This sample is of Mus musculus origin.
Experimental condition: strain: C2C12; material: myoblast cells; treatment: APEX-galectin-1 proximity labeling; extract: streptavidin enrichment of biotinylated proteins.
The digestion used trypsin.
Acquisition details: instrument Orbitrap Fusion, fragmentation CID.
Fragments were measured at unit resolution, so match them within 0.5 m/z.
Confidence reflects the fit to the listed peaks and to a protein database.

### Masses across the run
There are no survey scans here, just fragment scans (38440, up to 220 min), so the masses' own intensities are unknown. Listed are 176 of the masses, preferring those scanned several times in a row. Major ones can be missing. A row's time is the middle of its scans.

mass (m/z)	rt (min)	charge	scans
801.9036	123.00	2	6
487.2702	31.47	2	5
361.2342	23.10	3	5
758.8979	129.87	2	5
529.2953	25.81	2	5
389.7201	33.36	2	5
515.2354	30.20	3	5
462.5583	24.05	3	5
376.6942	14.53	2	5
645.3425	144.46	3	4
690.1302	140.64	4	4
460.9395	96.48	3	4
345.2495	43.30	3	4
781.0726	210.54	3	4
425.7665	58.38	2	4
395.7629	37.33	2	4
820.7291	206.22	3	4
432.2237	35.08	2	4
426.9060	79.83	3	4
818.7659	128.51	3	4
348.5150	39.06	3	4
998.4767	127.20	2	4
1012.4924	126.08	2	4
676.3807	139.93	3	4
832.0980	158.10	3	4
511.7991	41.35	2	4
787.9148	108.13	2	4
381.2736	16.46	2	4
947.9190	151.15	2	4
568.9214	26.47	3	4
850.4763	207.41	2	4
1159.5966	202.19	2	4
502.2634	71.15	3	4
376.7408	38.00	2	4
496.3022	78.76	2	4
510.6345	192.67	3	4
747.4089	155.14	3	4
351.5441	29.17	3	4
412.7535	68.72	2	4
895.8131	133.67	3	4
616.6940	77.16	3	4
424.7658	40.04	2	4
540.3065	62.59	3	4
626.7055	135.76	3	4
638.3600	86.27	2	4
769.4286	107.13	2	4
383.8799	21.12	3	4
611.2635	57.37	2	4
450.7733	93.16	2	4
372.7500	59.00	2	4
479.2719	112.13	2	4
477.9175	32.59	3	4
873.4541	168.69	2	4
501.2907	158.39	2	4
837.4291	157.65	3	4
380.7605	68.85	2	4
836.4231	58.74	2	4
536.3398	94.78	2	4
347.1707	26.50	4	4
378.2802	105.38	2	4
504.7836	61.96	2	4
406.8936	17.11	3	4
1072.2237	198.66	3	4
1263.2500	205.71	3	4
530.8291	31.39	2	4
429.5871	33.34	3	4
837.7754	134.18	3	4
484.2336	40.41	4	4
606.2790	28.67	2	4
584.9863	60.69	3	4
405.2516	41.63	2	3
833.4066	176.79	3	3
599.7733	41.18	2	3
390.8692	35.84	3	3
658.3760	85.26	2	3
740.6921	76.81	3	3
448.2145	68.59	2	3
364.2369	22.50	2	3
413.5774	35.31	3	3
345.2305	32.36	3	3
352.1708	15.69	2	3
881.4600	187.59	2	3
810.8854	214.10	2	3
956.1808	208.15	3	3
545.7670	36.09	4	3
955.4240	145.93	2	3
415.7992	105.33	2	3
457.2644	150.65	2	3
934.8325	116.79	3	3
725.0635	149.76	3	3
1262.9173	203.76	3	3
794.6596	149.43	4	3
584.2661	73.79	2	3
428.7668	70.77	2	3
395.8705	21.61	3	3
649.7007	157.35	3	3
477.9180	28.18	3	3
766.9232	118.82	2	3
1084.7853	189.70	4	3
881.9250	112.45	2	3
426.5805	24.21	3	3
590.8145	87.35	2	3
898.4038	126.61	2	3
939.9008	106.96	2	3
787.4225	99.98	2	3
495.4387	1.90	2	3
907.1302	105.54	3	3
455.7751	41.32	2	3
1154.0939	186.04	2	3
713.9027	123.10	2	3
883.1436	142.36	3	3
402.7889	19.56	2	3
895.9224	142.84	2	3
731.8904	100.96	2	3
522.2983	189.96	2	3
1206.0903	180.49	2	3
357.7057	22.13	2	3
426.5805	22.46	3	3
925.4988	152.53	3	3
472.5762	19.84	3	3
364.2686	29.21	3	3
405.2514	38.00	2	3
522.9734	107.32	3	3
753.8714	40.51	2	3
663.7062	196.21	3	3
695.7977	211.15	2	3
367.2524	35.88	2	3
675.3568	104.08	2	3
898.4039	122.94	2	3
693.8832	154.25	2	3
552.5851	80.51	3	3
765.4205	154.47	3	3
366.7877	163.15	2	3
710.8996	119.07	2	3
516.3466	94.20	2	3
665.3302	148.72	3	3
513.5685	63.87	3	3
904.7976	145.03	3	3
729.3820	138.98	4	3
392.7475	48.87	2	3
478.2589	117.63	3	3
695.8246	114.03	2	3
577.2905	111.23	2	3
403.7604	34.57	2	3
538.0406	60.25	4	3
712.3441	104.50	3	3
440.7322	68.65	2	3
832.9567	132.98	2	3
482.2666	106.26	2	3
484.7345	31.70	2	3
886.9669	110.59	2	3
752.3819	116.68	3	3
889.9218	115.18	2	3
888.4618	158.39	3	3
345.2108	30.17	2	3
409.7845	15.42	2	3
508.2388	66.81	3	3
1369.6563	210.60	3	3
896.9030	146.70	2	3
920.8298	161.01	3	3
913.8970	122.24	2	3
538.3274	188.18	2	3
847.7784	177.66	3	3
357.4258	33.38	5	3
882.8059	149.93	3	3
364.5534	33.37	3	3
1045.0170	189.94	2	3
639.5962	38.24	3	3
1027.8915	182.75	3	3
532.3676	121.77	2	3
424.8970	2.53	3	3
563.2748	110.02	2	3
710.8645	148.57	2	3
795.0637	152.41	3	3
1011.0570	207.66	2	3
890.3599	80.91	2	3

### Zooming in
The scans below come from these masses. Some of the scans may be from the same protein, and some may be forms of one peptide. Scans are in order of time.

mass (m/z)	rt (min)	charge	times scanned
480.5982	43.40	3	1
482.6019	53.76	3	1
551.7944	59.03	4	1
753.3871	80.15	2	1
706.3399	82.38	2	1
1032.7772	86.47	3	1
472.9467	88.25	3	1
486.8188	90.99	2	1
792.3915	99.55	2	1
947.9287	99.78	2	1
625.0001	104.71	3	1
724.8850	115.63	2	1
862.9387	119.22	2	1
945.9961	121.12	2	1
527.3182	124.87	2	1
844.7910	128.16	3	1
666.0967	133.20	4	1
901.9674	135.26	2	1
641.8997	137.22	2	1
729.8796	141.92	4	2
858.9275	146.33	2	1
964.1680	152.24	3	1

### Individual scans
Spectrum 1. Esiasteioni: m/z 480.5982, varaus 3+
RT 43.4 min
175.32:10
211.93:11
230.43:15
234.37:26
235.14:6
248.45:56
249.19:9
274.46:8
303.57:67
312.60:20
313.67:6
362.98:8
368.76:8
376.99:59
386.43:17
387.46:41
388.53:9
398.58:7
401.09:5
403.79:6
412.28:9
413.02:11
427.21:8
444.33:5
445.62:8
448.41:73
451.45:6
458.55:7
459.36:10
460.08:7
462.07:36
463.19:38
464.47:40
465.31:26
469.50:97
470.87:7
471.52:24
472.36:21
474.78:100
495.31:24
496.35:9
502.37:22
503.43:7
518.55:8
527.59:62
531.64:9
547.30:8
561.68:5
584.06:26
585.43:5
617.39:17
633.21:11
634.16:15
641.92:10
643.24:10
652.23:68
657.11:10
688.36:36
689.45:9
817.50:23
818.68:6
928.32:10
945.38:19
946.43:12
Peptide call: HK[TMT6plex]QEADDIVR
P(correct): 0.99
Assignments: y1 (175.32), b2(2+) (248.45), y2 (274.46), b4(2+) (376.99), y3 (387.46), y3 M+1 (388.53), b5(2+) (412.28), precursor-H2O(3+) (474.78), b2 (495.31), b2 M+1 (496.35), y4 (502.37), y4 M+1 (503.43), b7-H2O(2+) (518.55), b7(2+) (527.59), b8(2+) (584.06), y5 (617.39), y9(2+) (652.23), y6 (688.36), y6 M+1 (689.45), y7 (817.50), y7 M+1 (818.68), y8 (945.38), y8 M+1 (946.43)

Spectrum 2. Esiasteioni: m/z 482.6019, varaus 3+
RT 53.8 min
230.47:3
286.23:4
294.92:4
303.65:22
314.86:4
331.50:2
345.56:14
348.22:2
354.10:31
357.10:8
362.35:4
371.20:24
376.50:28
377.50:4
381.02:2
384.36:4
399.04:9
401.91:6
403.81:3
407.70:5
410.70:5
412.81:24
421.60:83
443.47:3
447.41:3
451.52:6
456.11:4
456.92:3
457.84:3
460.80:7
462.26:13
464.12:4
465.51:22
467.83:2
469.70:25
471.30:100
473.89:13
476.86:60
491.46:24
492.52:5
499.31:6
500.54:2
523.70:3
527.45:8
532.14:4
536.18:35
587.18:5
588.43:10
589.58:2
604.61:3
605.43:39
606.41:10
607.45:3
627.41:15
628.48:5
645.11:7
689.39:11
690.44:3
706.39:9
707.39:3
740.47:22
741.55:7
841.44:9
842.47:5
Peptide call: RQVDQLTNDK[TMT6plex]
P(correct): 0.99
Assignments: y4(2+) (354.10), b6(2+) (371.20), y1 (376.50), y1 M+1 (377.50), b3 (384.36), b7(2+) (421.60), y6-H2O(2+) (465.51), a4 (471.30), precursor-H2O(3+) (476.86), y2 (491.46), y2 M+1 (492.52), b4 (499.31), b9(2+) (536.18), y3-NH3 (588.43), y3-NH3 M+1 (589.58), y3 (605.43), y3 M+1 (606.41), b5 (627.41), b5 M+1 (628.48), y4-NH3 (689.39), y4-NH3 M+1 (690.44), y4 (706.39), y4 M+1 (707.39), b6 (740.47), b6 M+1 (741.55), b7 (841.44), b7 M+1 (842.47)

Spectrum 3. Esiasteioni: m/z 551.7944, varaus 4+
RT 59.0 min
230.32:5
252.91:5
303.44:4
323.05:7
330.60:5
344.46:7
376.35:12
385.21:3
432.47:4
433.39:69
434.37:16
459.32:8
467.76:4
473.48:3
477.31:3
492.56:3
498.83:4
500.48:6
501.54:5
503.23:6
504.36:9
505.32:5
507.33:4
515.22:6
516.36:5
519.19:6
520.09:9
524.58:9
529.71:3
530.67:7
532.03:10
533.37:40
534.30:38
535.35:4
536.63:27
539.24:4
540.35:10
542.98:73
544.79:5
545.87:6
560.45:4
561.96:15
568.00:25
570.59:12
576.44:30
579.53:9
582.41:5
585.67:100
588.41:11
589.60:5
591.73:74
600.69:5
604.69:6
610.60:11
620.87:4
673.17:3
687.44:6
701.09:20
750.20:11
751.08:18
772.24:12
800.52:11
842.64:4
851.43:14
Peptide call: TK[TMT6plex]EVVC[Carbamidomethyl]THC[Carbamidomethyl]PTGTAGK[TMT6plex]
P(correct): 0.99
Assignments: y1 (376.35), y2 (433.39), y2 M+1 (434.37), b2 (459.32), y3 (504.36), b7(2+) (524.58), a3 (560.45), b13(3+) (568.00), y9-H2O(2+) or b3-H2O (570.59), y9(2+) (579.53), b3 (588.41), b3 M+1 (589.60), b14(3+) (591.73), b15(3+) (610.60), b4 (687.44), b11(2+) (772.24)

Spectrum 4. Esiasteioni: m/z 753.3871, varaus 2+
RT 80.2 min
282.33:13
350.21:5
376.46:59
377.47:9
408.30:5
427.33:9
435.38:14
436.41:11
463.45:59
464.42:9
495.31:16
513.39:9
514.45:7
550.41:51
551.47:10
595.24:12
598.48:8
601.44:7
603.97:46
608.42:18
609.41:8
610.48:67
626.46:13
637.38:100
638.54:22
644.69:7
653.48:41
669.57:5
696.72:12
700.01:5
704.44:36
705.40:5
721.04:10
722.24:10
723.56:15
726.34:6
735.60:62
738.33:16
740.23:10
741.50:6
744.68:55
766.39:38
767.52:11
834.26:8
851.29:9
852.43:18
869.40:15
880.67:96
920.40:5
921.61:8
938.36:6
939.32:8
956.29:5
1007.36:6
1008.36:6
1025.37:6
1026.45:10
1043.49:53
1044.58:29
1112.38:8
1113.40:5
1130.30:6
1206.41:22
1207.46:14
Peptide call: ISVYYNESSSK[TMT6plex]
P(correct): 0.99
Assignments: b3-H2O (282.33), y1 (376.46), y1 M+1 (377.47), a4 (435.38), y2 or b4 (463.45), y3 (550.41), y3 M+1 (551.47), a5 (598.48), y8(2+) (603.97), b5-H2O (608.42), b5-H2O M+1 (609.41), b5 (626.46), y4 (637.38), y4 M+1 (638.54), y9(2+) (653.48), b6 (740.23), precursor-H2O(2+) (744.68), y5 (766.39), y5 M+1 (767.52), b7-H2O (851.29), b7-NH3 (852.43), b7 (869.40), y6 (880.67), b8-H2O (938.36), b8-NH3 (939.32), b8 (956.29), b9-NH3 or y7-NH3 (1026.45), y7 or b9 (1043.49), b10-H2O (1112.38), y8 (1206.41), y8 M+1 (1207.46)

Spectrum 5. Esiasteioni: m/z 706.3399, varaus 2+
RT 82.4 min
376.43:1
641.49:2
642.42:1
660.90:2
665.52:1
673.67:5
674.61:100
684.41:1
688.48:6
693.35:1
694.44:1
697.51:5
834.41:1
Peptide call: no peptide assigned

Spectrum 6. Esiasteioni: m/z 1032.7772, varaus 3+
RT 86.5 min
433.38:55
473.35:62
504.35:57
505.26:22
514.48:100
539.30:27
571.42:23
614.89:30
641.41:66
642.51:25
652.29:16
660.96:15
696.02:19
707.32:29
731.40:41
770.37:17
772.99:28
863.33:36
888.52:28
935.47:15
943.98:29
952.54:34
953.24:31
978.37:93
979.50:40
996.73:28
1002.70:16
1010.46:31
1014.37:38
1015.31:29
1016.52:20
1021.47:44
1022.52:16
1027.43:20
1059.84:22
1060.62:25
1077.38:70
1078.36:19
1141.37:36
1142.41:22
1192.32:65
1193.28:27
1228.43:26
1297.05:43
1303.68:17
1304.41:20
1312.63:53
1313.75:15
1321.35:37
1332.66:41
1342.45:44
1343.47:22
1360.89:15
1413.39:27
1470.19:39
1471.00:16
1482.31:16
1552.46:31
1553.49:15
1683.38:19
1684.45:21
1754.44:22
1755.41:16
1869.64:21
Peptide call: [TMT6plex]-GADC[Carbamidomethyl]TEDVDEC[Carbamidomethyl]AMANSNPC[Carbamidomethyl]EHAGK[TMT6plex]
P(correct): 0.99
Assignments: y2 (433.38), b3 (473.35), y3 (504.35), y3 M+1 (505.26), y7(2+) (514.48), y13(3+) or b8(2+) (539.30), y8(2+) (571.42), y9(2+) (614.89), y4 (641.41), y4 M+1 (642.51), y11(2+) or y17(3+) (707.32), y5 (770.37), y12(2+) (772.99), b6 (863.33), y14(2+) (888.52), y15-H2O(2+) (943.98), y15(2+) (953.24), b7 or b16(2+) (978.37), y16(2+) (1010.46), y7 (1027.43), y17(2+) (1059.84), b8 (1077.38), b8 M+1 (1078.36), y8 (1141.37), y8 M+1 (1142.41), b9 (1192.32), b9 M+1 (1193.28), y9 or b20(2+) (1228.43), b21(2+) (1297.05), y21(2+) (1312.63), b10 (1321.35), b22(2+) (1332.66), y10 (1342.45), y10 M+1 (1343.47), b23(2+) or y22-H2O(2+) (1360.89), y11 (1413.39), b12 (1552.46), b12 M+1 (1553.49), b13 (1683.38), b13 M+1 (1684.45), b14 (1754.44), b14 M+1 (1755.41)

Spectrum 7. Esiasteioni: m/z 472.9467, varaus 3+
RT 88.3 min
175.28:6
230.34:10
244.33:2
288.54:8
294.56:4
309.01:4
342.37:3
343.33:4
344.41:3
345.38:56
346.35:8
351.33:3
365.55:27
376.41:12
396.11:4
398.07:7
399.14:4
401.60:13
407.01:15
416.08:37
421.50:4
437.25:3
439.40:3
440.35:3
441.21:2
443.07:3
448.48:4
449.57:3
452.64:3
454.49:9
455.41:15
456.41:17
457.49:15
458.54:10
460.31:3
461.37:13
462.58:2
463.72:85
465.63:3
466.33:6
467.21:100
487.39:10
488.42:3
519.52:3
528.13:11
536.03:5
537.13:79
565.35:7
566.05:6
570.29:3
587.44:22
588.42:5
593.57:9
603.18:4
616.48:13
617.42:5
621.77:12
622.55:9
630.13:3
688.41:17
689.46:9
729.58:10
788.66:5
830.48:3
Peptide call: K[TMT6plex]EELTLEGIR
P(correct): 0.75
Other possibilities: [TMT6plex]-KEELTLEGIR [0.10]
These differ only in where the modification sits.
Assignments, taking the likeliest candidate: y1 (175.28), y3 (345.38), b4(2+) (365.55), y7(2+) (401.60), b5-H2O(2+) (407.01), b5(2+) (416.08), y4-H2O (456.41), precursor-H2O(3+) (467.21), b2 (487.39), b2 M+1 (488.42), b7-H2O(2+) (528.13), b7(2+) (537.13), y5 (587.44), b3 (616.48), b3 M+1 (617.42), y6 (688.41), y6 M+1 (689.46), b4 (729.58), b5 (830.48)

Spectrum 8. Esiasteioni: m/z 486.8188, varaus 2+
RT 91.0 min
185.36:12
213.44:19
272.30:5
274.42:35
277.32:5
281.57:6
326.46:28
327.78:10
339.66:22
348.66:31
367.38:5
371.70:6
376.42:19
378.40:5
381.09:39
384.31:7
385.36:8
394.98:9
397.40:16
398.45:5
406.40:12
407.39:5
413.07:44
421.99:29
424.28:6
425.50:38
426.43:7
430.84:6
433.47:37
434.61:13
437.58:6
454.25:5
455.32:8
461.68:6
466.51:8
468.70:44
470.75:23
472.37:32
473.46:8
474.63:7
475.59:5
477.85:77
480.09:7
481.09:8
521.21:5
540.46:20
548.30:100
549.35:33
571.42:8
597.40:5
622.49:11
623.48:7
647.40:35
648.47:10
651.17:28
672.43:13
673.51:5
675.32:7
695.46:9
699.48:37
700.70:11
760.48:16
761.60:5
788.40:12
Peptide call: VLLVDGK[TMT6plex]
P(correct): 0.99
Assignments: a2 (185.36), b2 (213.44), b3 (326.46), y1 (376.42), y5(2+) (381.09), b4 (425.50), b4 M+1 (426.43), y2 (433.47), y2 M+1 (434.61), y6(2+) (437.58), precursor-H2O(2+) (477.85), b5 (540.46), y3 (548.30), y3 M+1 (549.35), b6 (597.40), y4 (647.40), y4 M+1 (648.47), y5 (760.48), y5 M+1 (761.60)

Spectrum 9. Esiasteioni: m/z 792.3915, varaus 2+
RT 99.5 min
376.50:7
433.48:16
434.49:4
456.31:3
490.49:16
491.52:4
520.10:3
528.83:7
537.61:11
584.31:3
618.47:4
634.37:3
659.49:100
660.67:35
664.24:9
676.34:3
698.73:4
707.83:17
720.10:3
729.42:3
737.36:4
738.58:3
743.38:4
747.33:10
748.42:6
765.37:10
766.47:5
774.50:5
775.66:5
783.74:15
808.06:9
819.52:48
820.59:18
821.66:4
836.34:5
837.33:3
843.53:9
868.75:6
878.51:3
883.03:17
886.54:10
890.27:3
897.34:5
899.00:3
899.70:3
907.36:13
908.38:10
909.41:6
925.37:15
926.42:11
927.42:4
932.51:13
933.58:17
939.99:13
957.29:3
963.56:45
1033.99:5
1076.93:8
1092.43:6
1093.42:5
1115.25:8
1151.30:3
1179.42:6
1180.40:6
Peptide call: VASFSC[Carbamidomethyl]LC[Carbamidomethyl]PEGK[TMT6plex]
P(correct): 0.99
Assignments: y1 (376.50), y2 (433.48), y2 M+1 (434.49), b6-H2O (634.37), y4 (659.49), y4 M+1 (660.67), y9(2+) (664.24), b7-H2O (747.33), b7-H2O M+1 (748.42), b7 (765.37), b7 M+1 (766.47), precursor-H2O(2+) (783.74), y5 (819.52), y5 M+1 (820.59), b8-H2O (907.36), b8-H2O M+1 (908.38), b8 (925.37), b8 M+1 (926.42), y6 (932.51)

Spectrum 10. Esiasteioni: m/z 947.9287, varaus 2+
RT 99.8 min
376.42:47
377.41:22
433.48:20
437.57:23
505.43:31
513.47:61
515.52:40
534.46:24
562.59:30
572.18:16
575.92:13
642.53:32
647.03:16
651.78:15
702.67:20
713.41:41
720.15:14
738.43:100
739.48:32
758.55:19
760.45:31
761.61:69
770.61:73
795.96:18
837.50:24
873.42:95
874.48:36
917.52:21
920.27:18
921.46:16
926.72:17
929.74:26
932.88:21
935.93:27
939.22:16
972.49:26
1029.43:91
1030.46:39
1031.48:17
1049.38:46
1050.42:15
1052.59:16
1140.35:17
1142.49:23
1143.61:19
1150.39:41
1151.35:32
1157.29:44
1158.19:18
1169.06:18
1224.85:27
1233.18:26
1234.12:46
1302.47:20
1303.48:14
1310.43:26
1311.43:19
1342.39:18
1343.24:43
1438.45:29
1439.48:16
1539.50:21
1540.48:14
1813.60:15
Peptide call: DTYEC[Carbamidomethyl]TC[Carbamidomethyl]QVGFTGK[TMT6plex]
P(correct): 0.99
Assignments: y1 (376.42), y2 (433.48), y3 (534.46), y5 (738.43), y5 M+1 (739.48), y11(2+) (758.55), b6 (770.61), y6 (837.50), precursor-H2O(2+) (939.22), b9-NH3 (1140.35), b9 (1157.29), b9 M+1 (1158.19)

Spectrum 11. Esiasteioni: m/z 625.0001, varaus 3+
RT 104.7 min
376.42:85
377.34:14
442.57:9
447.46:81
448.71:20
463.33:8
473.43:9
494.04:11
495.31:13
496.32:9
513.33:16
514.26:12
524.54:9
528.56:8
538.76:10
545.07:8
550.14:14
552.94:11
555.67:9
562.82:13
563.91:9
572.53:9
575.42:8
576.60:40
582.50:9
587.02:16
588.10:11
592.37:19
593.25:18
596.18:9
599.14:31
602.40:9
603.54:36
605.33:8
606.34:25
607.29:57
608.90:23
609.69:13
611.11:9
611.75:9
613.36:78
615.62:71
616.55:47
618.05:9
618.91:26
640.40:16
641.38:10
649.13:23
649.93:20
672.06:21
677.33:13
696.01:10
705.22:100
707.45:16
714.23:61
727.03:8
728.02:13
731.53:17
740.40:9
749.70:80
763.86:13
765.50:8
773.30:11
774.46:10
Peptide call: EAQLALGNAAADATEAK[TMT6plex]
P(correct): 0.99
Assignments: y1 (376.42), y1 M+1 (377.34), y2 (447.46), b5 (513.33), y3 (576.60), y10(2+) (596.18), b13(2+) (599.14), b15-H2O(2+) (705.22), b15(2+) (714.23), b16(2+) (749.70), y14(2+) (773.30)

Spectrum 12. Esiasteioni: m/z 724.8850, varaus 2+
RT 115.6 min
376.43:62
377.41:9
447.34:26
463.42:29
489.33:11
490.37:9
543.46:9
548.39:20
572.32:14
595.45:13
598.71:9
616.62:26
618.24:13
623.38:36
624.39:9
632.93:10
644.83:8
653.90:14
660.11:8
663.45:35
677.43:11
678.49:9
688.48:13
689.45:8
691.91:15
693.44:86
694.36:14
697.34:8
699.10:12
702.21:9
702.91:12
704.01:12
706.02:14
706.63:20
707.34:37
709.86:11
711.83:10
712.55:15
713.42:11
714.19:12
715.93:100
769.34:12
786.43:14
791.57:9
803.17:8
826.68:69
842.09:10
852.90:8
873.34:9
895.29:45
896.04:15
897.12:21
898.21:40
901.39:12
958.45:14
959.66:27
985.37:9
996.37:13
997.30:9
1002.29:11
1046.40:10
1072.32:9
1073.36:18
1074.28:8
Peptide call: AAYFGIYDTAK[TMT6plex]
P(correct): 0.99
Assignments: y1 (376.43), y1 M+1 (377.41), y2 (447.34), y3 (548.39), b6 (623.38), b6 M+1 (624.39), y9(2+) (653.90), y4 (663.45), precursor-H2O(2+) (715.93), b7 (786.43), y5 (826.68), b8 (901.39)

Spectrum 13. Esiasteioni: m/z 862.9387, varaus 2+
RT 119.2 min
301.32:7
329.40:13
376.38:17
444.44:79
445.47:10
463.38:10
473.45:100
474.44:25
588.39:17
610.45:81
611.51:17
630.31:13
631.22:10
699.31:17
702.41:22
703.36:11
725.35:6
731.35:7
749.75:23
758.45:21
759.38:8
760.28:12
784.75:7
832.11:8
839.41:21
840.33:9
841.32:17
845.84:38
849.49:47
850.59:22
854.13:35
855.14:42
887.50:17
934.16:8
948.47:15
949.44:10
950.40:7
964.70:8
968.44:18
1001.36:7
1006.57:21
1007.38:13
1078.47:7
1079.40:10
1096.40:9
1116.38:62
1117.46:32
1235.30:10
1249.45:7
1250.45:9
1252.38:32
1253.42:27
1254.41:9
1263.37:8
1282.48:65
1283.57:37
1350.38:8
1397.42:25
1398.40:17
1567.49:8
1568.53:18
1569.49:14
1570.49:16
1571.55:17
Peptide call: LNTFGDEVFNDPK[TMT6plex]
P(correct): 0.99
Assignments: a3 (301.32), b3 (329.40), y1 (376.38), y2 (473.45), y2 M+1 (474.44), y3 (588.39), b6-H2O (630.31), y4 (702.41), y4 M+1 (703.36), b7-NH3 (760.28), y5 (849.49), y5 M+1 (850.59), precursor-H2O(2+) (854.13), y6 (948.47), y6 M+1 (949.44), b9-NH3 (1006.57), b9-NH3 M+1 (1007.38), y9 (1249.45), b11 (1252.38), b11 M+1 (1253.42)

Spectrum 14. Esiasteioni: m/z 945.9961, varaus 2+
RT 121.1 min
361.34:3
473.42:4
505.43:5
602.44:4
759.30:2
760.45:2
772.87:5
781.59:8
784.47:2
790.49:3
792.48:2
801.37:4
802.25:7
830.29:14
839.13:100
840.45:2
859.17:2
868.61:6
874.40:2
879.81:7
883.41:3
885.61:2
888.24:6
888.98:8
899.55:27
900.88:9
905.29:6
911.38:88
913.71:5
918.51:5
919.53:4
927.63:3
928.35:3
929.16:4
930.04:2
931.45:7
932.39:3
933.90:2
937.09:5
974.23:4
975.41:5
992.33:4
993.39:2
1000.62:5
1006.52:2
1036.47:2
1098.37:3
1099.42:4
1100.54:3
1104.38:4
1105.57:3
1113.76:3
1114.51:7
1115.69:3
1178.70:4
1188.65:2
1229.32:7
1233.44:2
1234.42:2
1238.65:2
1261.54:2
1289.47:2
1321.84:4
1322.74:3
Peptide call: TLPTGC[Carbamidomethyl]FNTPSIEK[TMT6plex]P
P(correct): 0.99
Assignments: y2 (473.42), b7-H2O (759.30), y12-H2O(2+) (781.59), y5-H2O (784.47), y13-H2O(2+) or y13-NH3(2+) (830.29), y13(2+) (839.13), b8-NH3 (874.40), y6 (899.55), b9-NH3 (975.41), b9 (992.33), b9 M+1 (993.39), y7 (1000.62), y8 (1114.51), y8 M+1 (1115.69)

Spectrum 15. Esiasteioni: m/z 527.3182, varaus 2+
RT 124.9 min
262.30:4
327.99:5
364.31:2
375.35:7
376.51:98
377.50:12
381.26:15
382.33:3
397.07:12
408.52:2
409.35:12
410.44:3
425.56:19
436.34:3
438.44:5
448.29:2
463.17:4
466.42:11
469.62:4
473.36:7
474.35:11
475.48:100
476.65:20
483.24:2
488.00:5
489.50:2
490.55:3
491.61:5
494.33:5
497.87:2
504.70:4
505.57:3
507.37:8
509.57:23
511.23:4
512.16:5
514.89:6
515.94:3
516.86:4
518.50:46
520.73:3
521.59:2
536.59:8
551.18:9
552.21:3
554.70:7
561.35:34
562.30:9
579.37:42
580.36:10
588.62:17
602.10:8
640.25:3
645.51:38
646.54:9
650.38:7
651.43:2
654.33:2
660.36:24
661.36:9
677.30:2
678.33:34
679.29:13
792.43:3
Peptide call: GFGFGLVK[TMT6plex]
P(correct): 0.99
Assignments: b3 (262.30), y1 (376.51), y1 M+1 (377.50), y5(2+) (397.07), b4 (409.35), b4 M+1 (410.44), y6(2+) (425.56), b5-H2O (448.29), b5 (466.42), y2 (475.48), y2 M+1 (476.65), precursor-H2O(2+) (518.50), b6-H2O (561.35), b6-H2O M+1 (562.30), b6 (579.37), b6 M+1 (580.36), y3 (588.62), y4 (645.51), y4 M+1 (646.54), b7-H2O (660.36), b7-H2O M+1 (661.36), b7 (678.33), b7 M+1 (679.29)

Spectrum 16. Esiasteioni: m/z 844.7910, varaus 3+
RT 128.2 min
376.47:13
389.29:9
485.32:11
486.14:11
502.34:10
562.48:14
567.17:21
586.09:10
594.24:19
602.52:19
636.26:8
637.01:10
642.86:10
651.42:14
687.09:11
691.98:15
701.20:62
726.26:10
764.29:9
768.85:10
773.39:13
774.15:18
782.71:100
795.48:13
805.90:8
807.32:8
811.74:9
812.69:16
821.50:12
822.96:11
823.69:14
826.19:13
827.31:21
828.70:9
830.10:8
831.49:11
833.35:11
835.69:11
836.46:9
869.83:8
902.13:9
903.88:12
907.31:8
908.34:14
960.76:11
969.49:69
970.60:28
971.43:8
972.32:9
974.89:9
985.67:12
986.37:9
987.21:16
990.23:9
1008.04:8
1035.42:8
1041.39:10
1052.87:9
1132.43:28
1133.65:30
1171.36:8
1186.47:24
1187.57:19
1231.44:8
Peptide call: IK[TMT6plex]QDSQGALMVYPYFGEK[TMT6plex]
P(correct): 0.75
Assignments: y1 (376.47), y3 (562.48), b9(2+) (586.09), b10(2+) (651.42), b11(2+) (701.20), b12(2+) (782.71), y6 (969.49), y6 M+1 (970.60), b15(2+) or b7 (986.37), y7 (1132.43)

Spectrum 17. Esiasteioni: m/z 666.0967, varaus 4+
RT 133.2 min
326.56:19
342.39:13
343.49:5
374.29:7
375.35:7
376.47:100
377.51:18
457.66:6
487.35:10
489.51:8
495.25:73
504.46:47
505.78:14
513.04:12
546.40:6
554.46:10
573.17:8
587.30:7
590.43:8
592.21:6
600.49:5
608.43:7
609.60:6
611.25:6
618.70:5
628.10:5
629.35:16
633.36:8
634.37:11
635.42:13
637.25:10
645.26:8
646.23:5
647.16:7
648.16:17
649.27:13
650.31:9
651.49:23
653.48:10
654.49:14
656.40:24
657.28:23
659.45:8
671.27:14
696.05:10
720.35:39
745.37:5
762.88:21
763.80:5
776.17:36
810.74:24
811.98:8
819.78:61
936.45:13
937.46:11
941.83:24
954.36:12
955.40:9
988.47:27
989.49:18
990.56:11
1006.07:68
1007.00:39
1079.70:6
Peptide call: LHEATDYPWRPALSPFEFQK[TMT6plex]
P(correct): 0.90
Assignments: y3(2+) (326.56), y1 (376.47), y1 M+1 (377.51), y2-NH3 (487.35), y2 (504.46), y6(2+) (513.04), b10(2+) (635.42), y3 (651.49), b17(3+) (671.27), b18(3+) (720.35), b13(2+) (776.17), b14-H2O(2+) (810.74), b14(2+) (819.78), b16(2+) (941.83), b17(2+) (1006.07), b18(2+) (1079.70)

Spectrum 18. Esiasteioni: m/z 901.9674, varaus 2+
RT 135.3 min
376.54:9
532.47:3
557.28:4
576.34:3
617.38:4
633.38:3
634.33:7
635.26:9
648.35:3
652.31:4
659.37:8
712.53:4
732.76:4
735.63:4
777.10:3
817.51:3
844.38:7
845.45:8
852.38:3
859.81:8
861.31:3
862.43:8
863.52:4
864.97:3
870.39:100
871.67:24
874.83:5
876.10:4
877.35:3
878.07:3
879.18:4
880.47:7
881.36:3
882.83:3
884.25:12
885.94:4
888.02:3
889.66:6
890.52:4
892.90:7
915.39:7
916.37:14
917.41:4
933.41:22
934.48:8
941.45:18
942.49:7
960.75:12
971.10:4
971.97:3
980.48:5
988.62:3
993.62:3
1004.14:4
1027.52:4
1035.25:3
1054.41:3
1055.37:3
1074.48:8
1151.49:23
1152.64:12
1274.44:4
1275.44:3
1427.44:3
Peptide call: EGFFGNPLAPNPADK[TMT6plex]
P(correct): 0.99
Assignments: y1 (376.54), y9(2+) (576.34), y10(2+) (633.38), b6-H2O (634.33), b6-NH3 (635.26), b6 (652.31), y4 (659.37), b8-H2O (844.38), b8-NH3 (845.45), y6-H2O (852.38), b8 (862.43), b8 M+1 (863.52), y6 (870.39), b9-H2O (915.39), b9-NH3 (916.37), b9-NH3 M+1 (917.41), b9 (933.41), b9 M+1 (934.48), y7 (941.45), y7 M+1 (942.49), y9 (1151.49), y9 M+1 (1152.64)

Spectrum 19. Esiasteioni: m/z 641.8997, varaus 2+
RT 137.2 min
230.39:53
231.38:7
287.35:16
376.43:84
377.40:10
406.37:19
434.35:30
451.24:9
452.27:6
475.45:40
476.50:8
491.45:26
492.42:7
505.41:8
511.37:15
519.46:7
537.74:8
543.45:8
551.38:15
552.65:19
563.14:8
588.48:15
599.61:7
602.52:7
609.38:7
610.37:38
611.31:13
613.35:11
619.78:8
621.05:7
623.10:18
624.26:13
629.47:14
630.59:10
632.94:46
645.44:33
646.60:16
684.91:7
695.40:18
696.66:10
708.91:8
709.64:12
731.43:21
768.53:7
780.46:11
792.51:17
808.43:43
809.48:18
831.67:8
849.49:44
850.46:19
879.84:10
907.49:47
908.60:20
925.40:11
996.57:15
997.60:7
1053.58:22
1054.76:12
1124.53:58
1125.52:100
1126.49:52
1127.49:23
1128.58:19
Against scan 15, this peptide measures about 229.16 Da heavier. Recurring here: scan 15's y1, y2, y3 and y4. Shifted by that mass: scan 15's b3 to 491.45, b5 to 695.40, b6 to 808.43, b7 to 907.49.
Peptide call: [TMT6plex]-GFGFGLVK[TMT6plex]
P(correct): 0.99
Assignments: b1 (287.35), y1 (376.43), y1 M+1 (377.40), a2 (406.37), b2 (434.35), y2 (475.45), y2 M+1 (476.50), b3 (491.45), b3 M+1 (492.42), y3 (588.48), precursor-H2O(2+) (632.94), y4 (645.44), y4 M+1 (646.60), b5 (695.40), y5 (792.51), b6 (808.43), b6 M+1 (809.48), y6-H2O (831.67), y6 (849.49), y6 M+1 (850.46), b7 (907.49), b7 M+1 (908.60), y7 (996.57), y7 M+1 (997.60)

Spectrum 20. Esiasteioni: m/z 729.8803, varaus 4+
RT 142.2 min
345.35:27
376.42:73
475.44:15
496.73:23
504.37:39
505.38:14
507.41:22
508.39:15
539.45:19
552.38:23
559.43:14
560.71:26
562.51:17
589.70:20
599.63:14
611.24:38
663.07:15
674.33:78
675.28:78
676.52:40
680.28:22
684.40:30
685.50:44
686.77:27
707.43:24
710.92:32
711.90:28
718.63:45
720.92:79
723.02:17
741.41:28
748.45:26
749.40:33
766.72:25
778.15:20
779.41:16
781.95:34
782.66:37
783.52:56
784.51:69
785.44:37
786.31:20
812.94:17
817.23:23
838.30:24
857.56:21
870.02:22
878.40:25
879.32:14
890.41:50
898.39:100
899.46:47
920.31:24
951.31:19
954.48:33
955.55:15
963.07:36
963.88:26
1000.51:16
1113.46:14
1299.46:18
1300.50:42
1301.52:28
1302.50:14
Peptide call: not identified

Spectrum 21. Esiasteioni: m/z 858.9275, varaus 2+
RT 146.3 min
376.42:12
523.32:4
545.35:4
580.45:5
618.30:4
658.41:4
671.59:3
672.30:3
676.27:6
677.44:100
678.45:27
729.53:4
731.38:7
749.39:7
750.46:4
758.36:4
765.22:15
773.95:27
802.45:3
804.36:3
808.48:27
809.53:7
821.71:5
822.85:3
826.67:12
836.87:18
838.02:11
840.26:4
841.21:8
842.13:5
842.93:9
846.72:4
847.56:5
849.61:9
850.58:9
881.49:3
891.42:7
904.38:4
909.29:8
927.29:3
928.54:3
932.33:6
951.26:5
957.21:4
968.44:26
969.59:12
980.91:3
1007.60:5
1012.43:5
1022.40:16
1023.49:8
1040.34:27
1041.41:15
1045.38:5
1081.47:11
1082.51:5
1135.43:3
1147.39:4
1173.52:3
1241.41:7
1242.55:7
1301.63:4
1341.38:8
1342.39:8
Peptide call: IGGFTC[Carbamidomethyl]LC[Carbamidomethyl]MPGFK[TMT6plex]
P(correct): 0.99
Assignments: y1 (376.42), y2 (523.32), y3 (580.45), b6-H2O (618.30), y4 (677.44), y4 M+1 (678.45), b7-H2O (731.38), b7 (749.39), b7 M+1 (750.46), y11(2+) (773.95), y12(2+) (802.45), y5 (808.48), y5 M+1 (809.53), precursor-H2O(2+) (849.61), b8-H2O (891.42), b8 (909.29), y6 (968.44), y6 M+1 (969.59), b9-H2O (1022.40), b9-H2O M+1 (1023.49), b9 (1040.34), b9 M+1 (1041.41), y7 (1081.47), y7 M+1 (1082.51), y8 (1241.41), y8 M+1 (1242.55), b12 (1341.38), b12 M+1 (1342.39)

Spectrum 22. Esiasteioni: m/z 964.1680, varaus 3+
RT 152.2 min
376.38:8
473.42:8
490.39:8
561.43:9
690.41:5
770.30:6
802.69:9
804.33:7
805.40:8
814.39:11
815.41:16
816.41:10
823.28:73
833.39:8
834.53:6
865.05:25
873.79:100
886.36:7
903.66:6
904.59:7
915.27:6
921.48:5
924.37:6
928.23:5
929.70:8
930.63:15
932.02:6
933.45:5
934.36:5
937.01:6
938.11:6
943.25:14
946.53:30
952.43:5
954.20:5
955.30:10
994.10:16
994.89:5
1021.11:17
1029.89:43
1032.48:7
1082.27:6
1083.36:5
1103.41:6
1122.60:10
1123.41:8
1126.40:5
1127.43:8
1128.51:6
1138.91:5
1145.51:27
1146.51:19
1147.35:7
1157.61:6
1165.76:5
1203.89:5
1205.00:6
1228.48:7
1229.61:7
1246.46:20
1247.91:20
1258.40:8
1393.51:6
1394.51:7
Peptide call: AVEIYASVAQLTPVDSEALENEANK[TMT6plex]
P(correct): 0.98
Assignments: y1 (376.38), y2 (490.39), y3 (561.43), y4 (690.41), y5 (804.33), b8-H2O (815.41), b8-H2O M+1 (816.41), y13(2+) or b16(2+) (823.28), b8 (833.39), b8 M+1 (834.53), y14(2+) (873.79), b9-H2O (886.36), y15(2+) (929.70), y6 (933.45), y16(2+) (994.10), y17(2+) (1029.89), b10 (1032.48), y19(2+) (1122.60), b11-H2O (1127.43), b11 (1145.51), b11 M+1 (1146.51), y9 or b12 (1246.46)

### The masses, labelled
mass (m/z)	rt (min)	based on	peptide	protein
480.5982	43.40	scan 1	HK[TMT6plex]QEADDIVR	Lamc1
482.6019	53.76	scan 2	RQVDQLTNDK[TMT6plex]	Vim
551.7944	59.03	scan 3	TK[TMT6plex]EVVC[Carbamidomethyl]THC[Carbamidomethyl]PTGTAGK[TMT6plex]	Lamc1
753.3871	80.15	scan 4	ISVYYNESSSK[TMT6plex]	Tubb6
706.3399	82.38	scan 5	unassigned	-
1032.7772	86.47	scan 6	[TMT6plex]-GADC[Carbamidomethyl]TEDVDEC[Carbamidomethyl]AMANSNPC[Carbamidomethyl]EHAGK[TMT6plex]	Notch2
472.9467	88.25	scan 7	K[TMT6plex]EELTLEGIR (site uncertain)	Eif4a1
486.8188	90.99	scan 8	VLLVDGK[TMT6plex]	A2M of Bos taurus, a contaminant
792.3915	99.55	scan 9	VASFSC[Carbamidomethyl]LC[Carbamidomethyl]PEGK[TMT6plex]	Notch2
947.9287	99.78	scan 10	DTYEC[Carbamidomethyl]TC[Carbamidomethyl]QVGFTGK[TMT6plex]	Notch2
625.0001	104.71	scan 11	EAQLALGNAAADATEAK[TMT6plex]	Lamc1
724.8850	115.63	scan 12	AAYFGIYDTAK[TMT6plex]	Slc25a5
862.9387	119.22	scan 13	LNTFGDEVFNDPK[TMT6plex]	a variant or close relative of Lamc1
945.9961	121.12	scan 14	TLPTGC[Carbamidomethyl]FNTPSIEK[TMT6plex]P	Lamc1
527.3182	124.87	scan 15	GFGFGLVK[TMT6plex]	Vdac2
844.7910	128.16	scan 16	IK[TMT6plex]QDSQGALMVYPYFGEK[TMT6plex] (uncertain)	Notch2, if the peptide is right
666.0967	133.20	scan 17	LHEATDYPWRPALSPFEFQK[TMT6plex]	Lamc1
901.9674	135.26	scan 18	EGFFGNPLAPNPADK[TMT6plex]	Lamc1
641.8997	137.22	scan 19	[TMT6plex]-GFGFGLVK[TMT6plex]	Vdac2
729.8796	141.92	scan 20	unassigned	-
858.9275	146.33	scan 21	IGGFTC[Carbamidomethyl]LC[Carbamidomethyl]MPGFK[TMT6plex]	Notch2
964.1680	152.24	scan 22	AVEIYASVAQLTPVDSEALENEANK[TMT6plex]	Lamc1

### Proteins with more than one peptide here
- Scans 1, 3, 11, 13, 14, 17, 18 and 22: 8 peptides of Laminin subunit gamma-1 (Lamc1, P02468) or of its close relatives.
- Scans 6, 9, 10 and 21: 4 peptides of Neurogenic locus notch homolog protein 2 (Notch2, O35516). These scans cover residues 127-140, 357-368, 409-432 and 475-487 of its 2473 residues. Scan 16 may belong here too.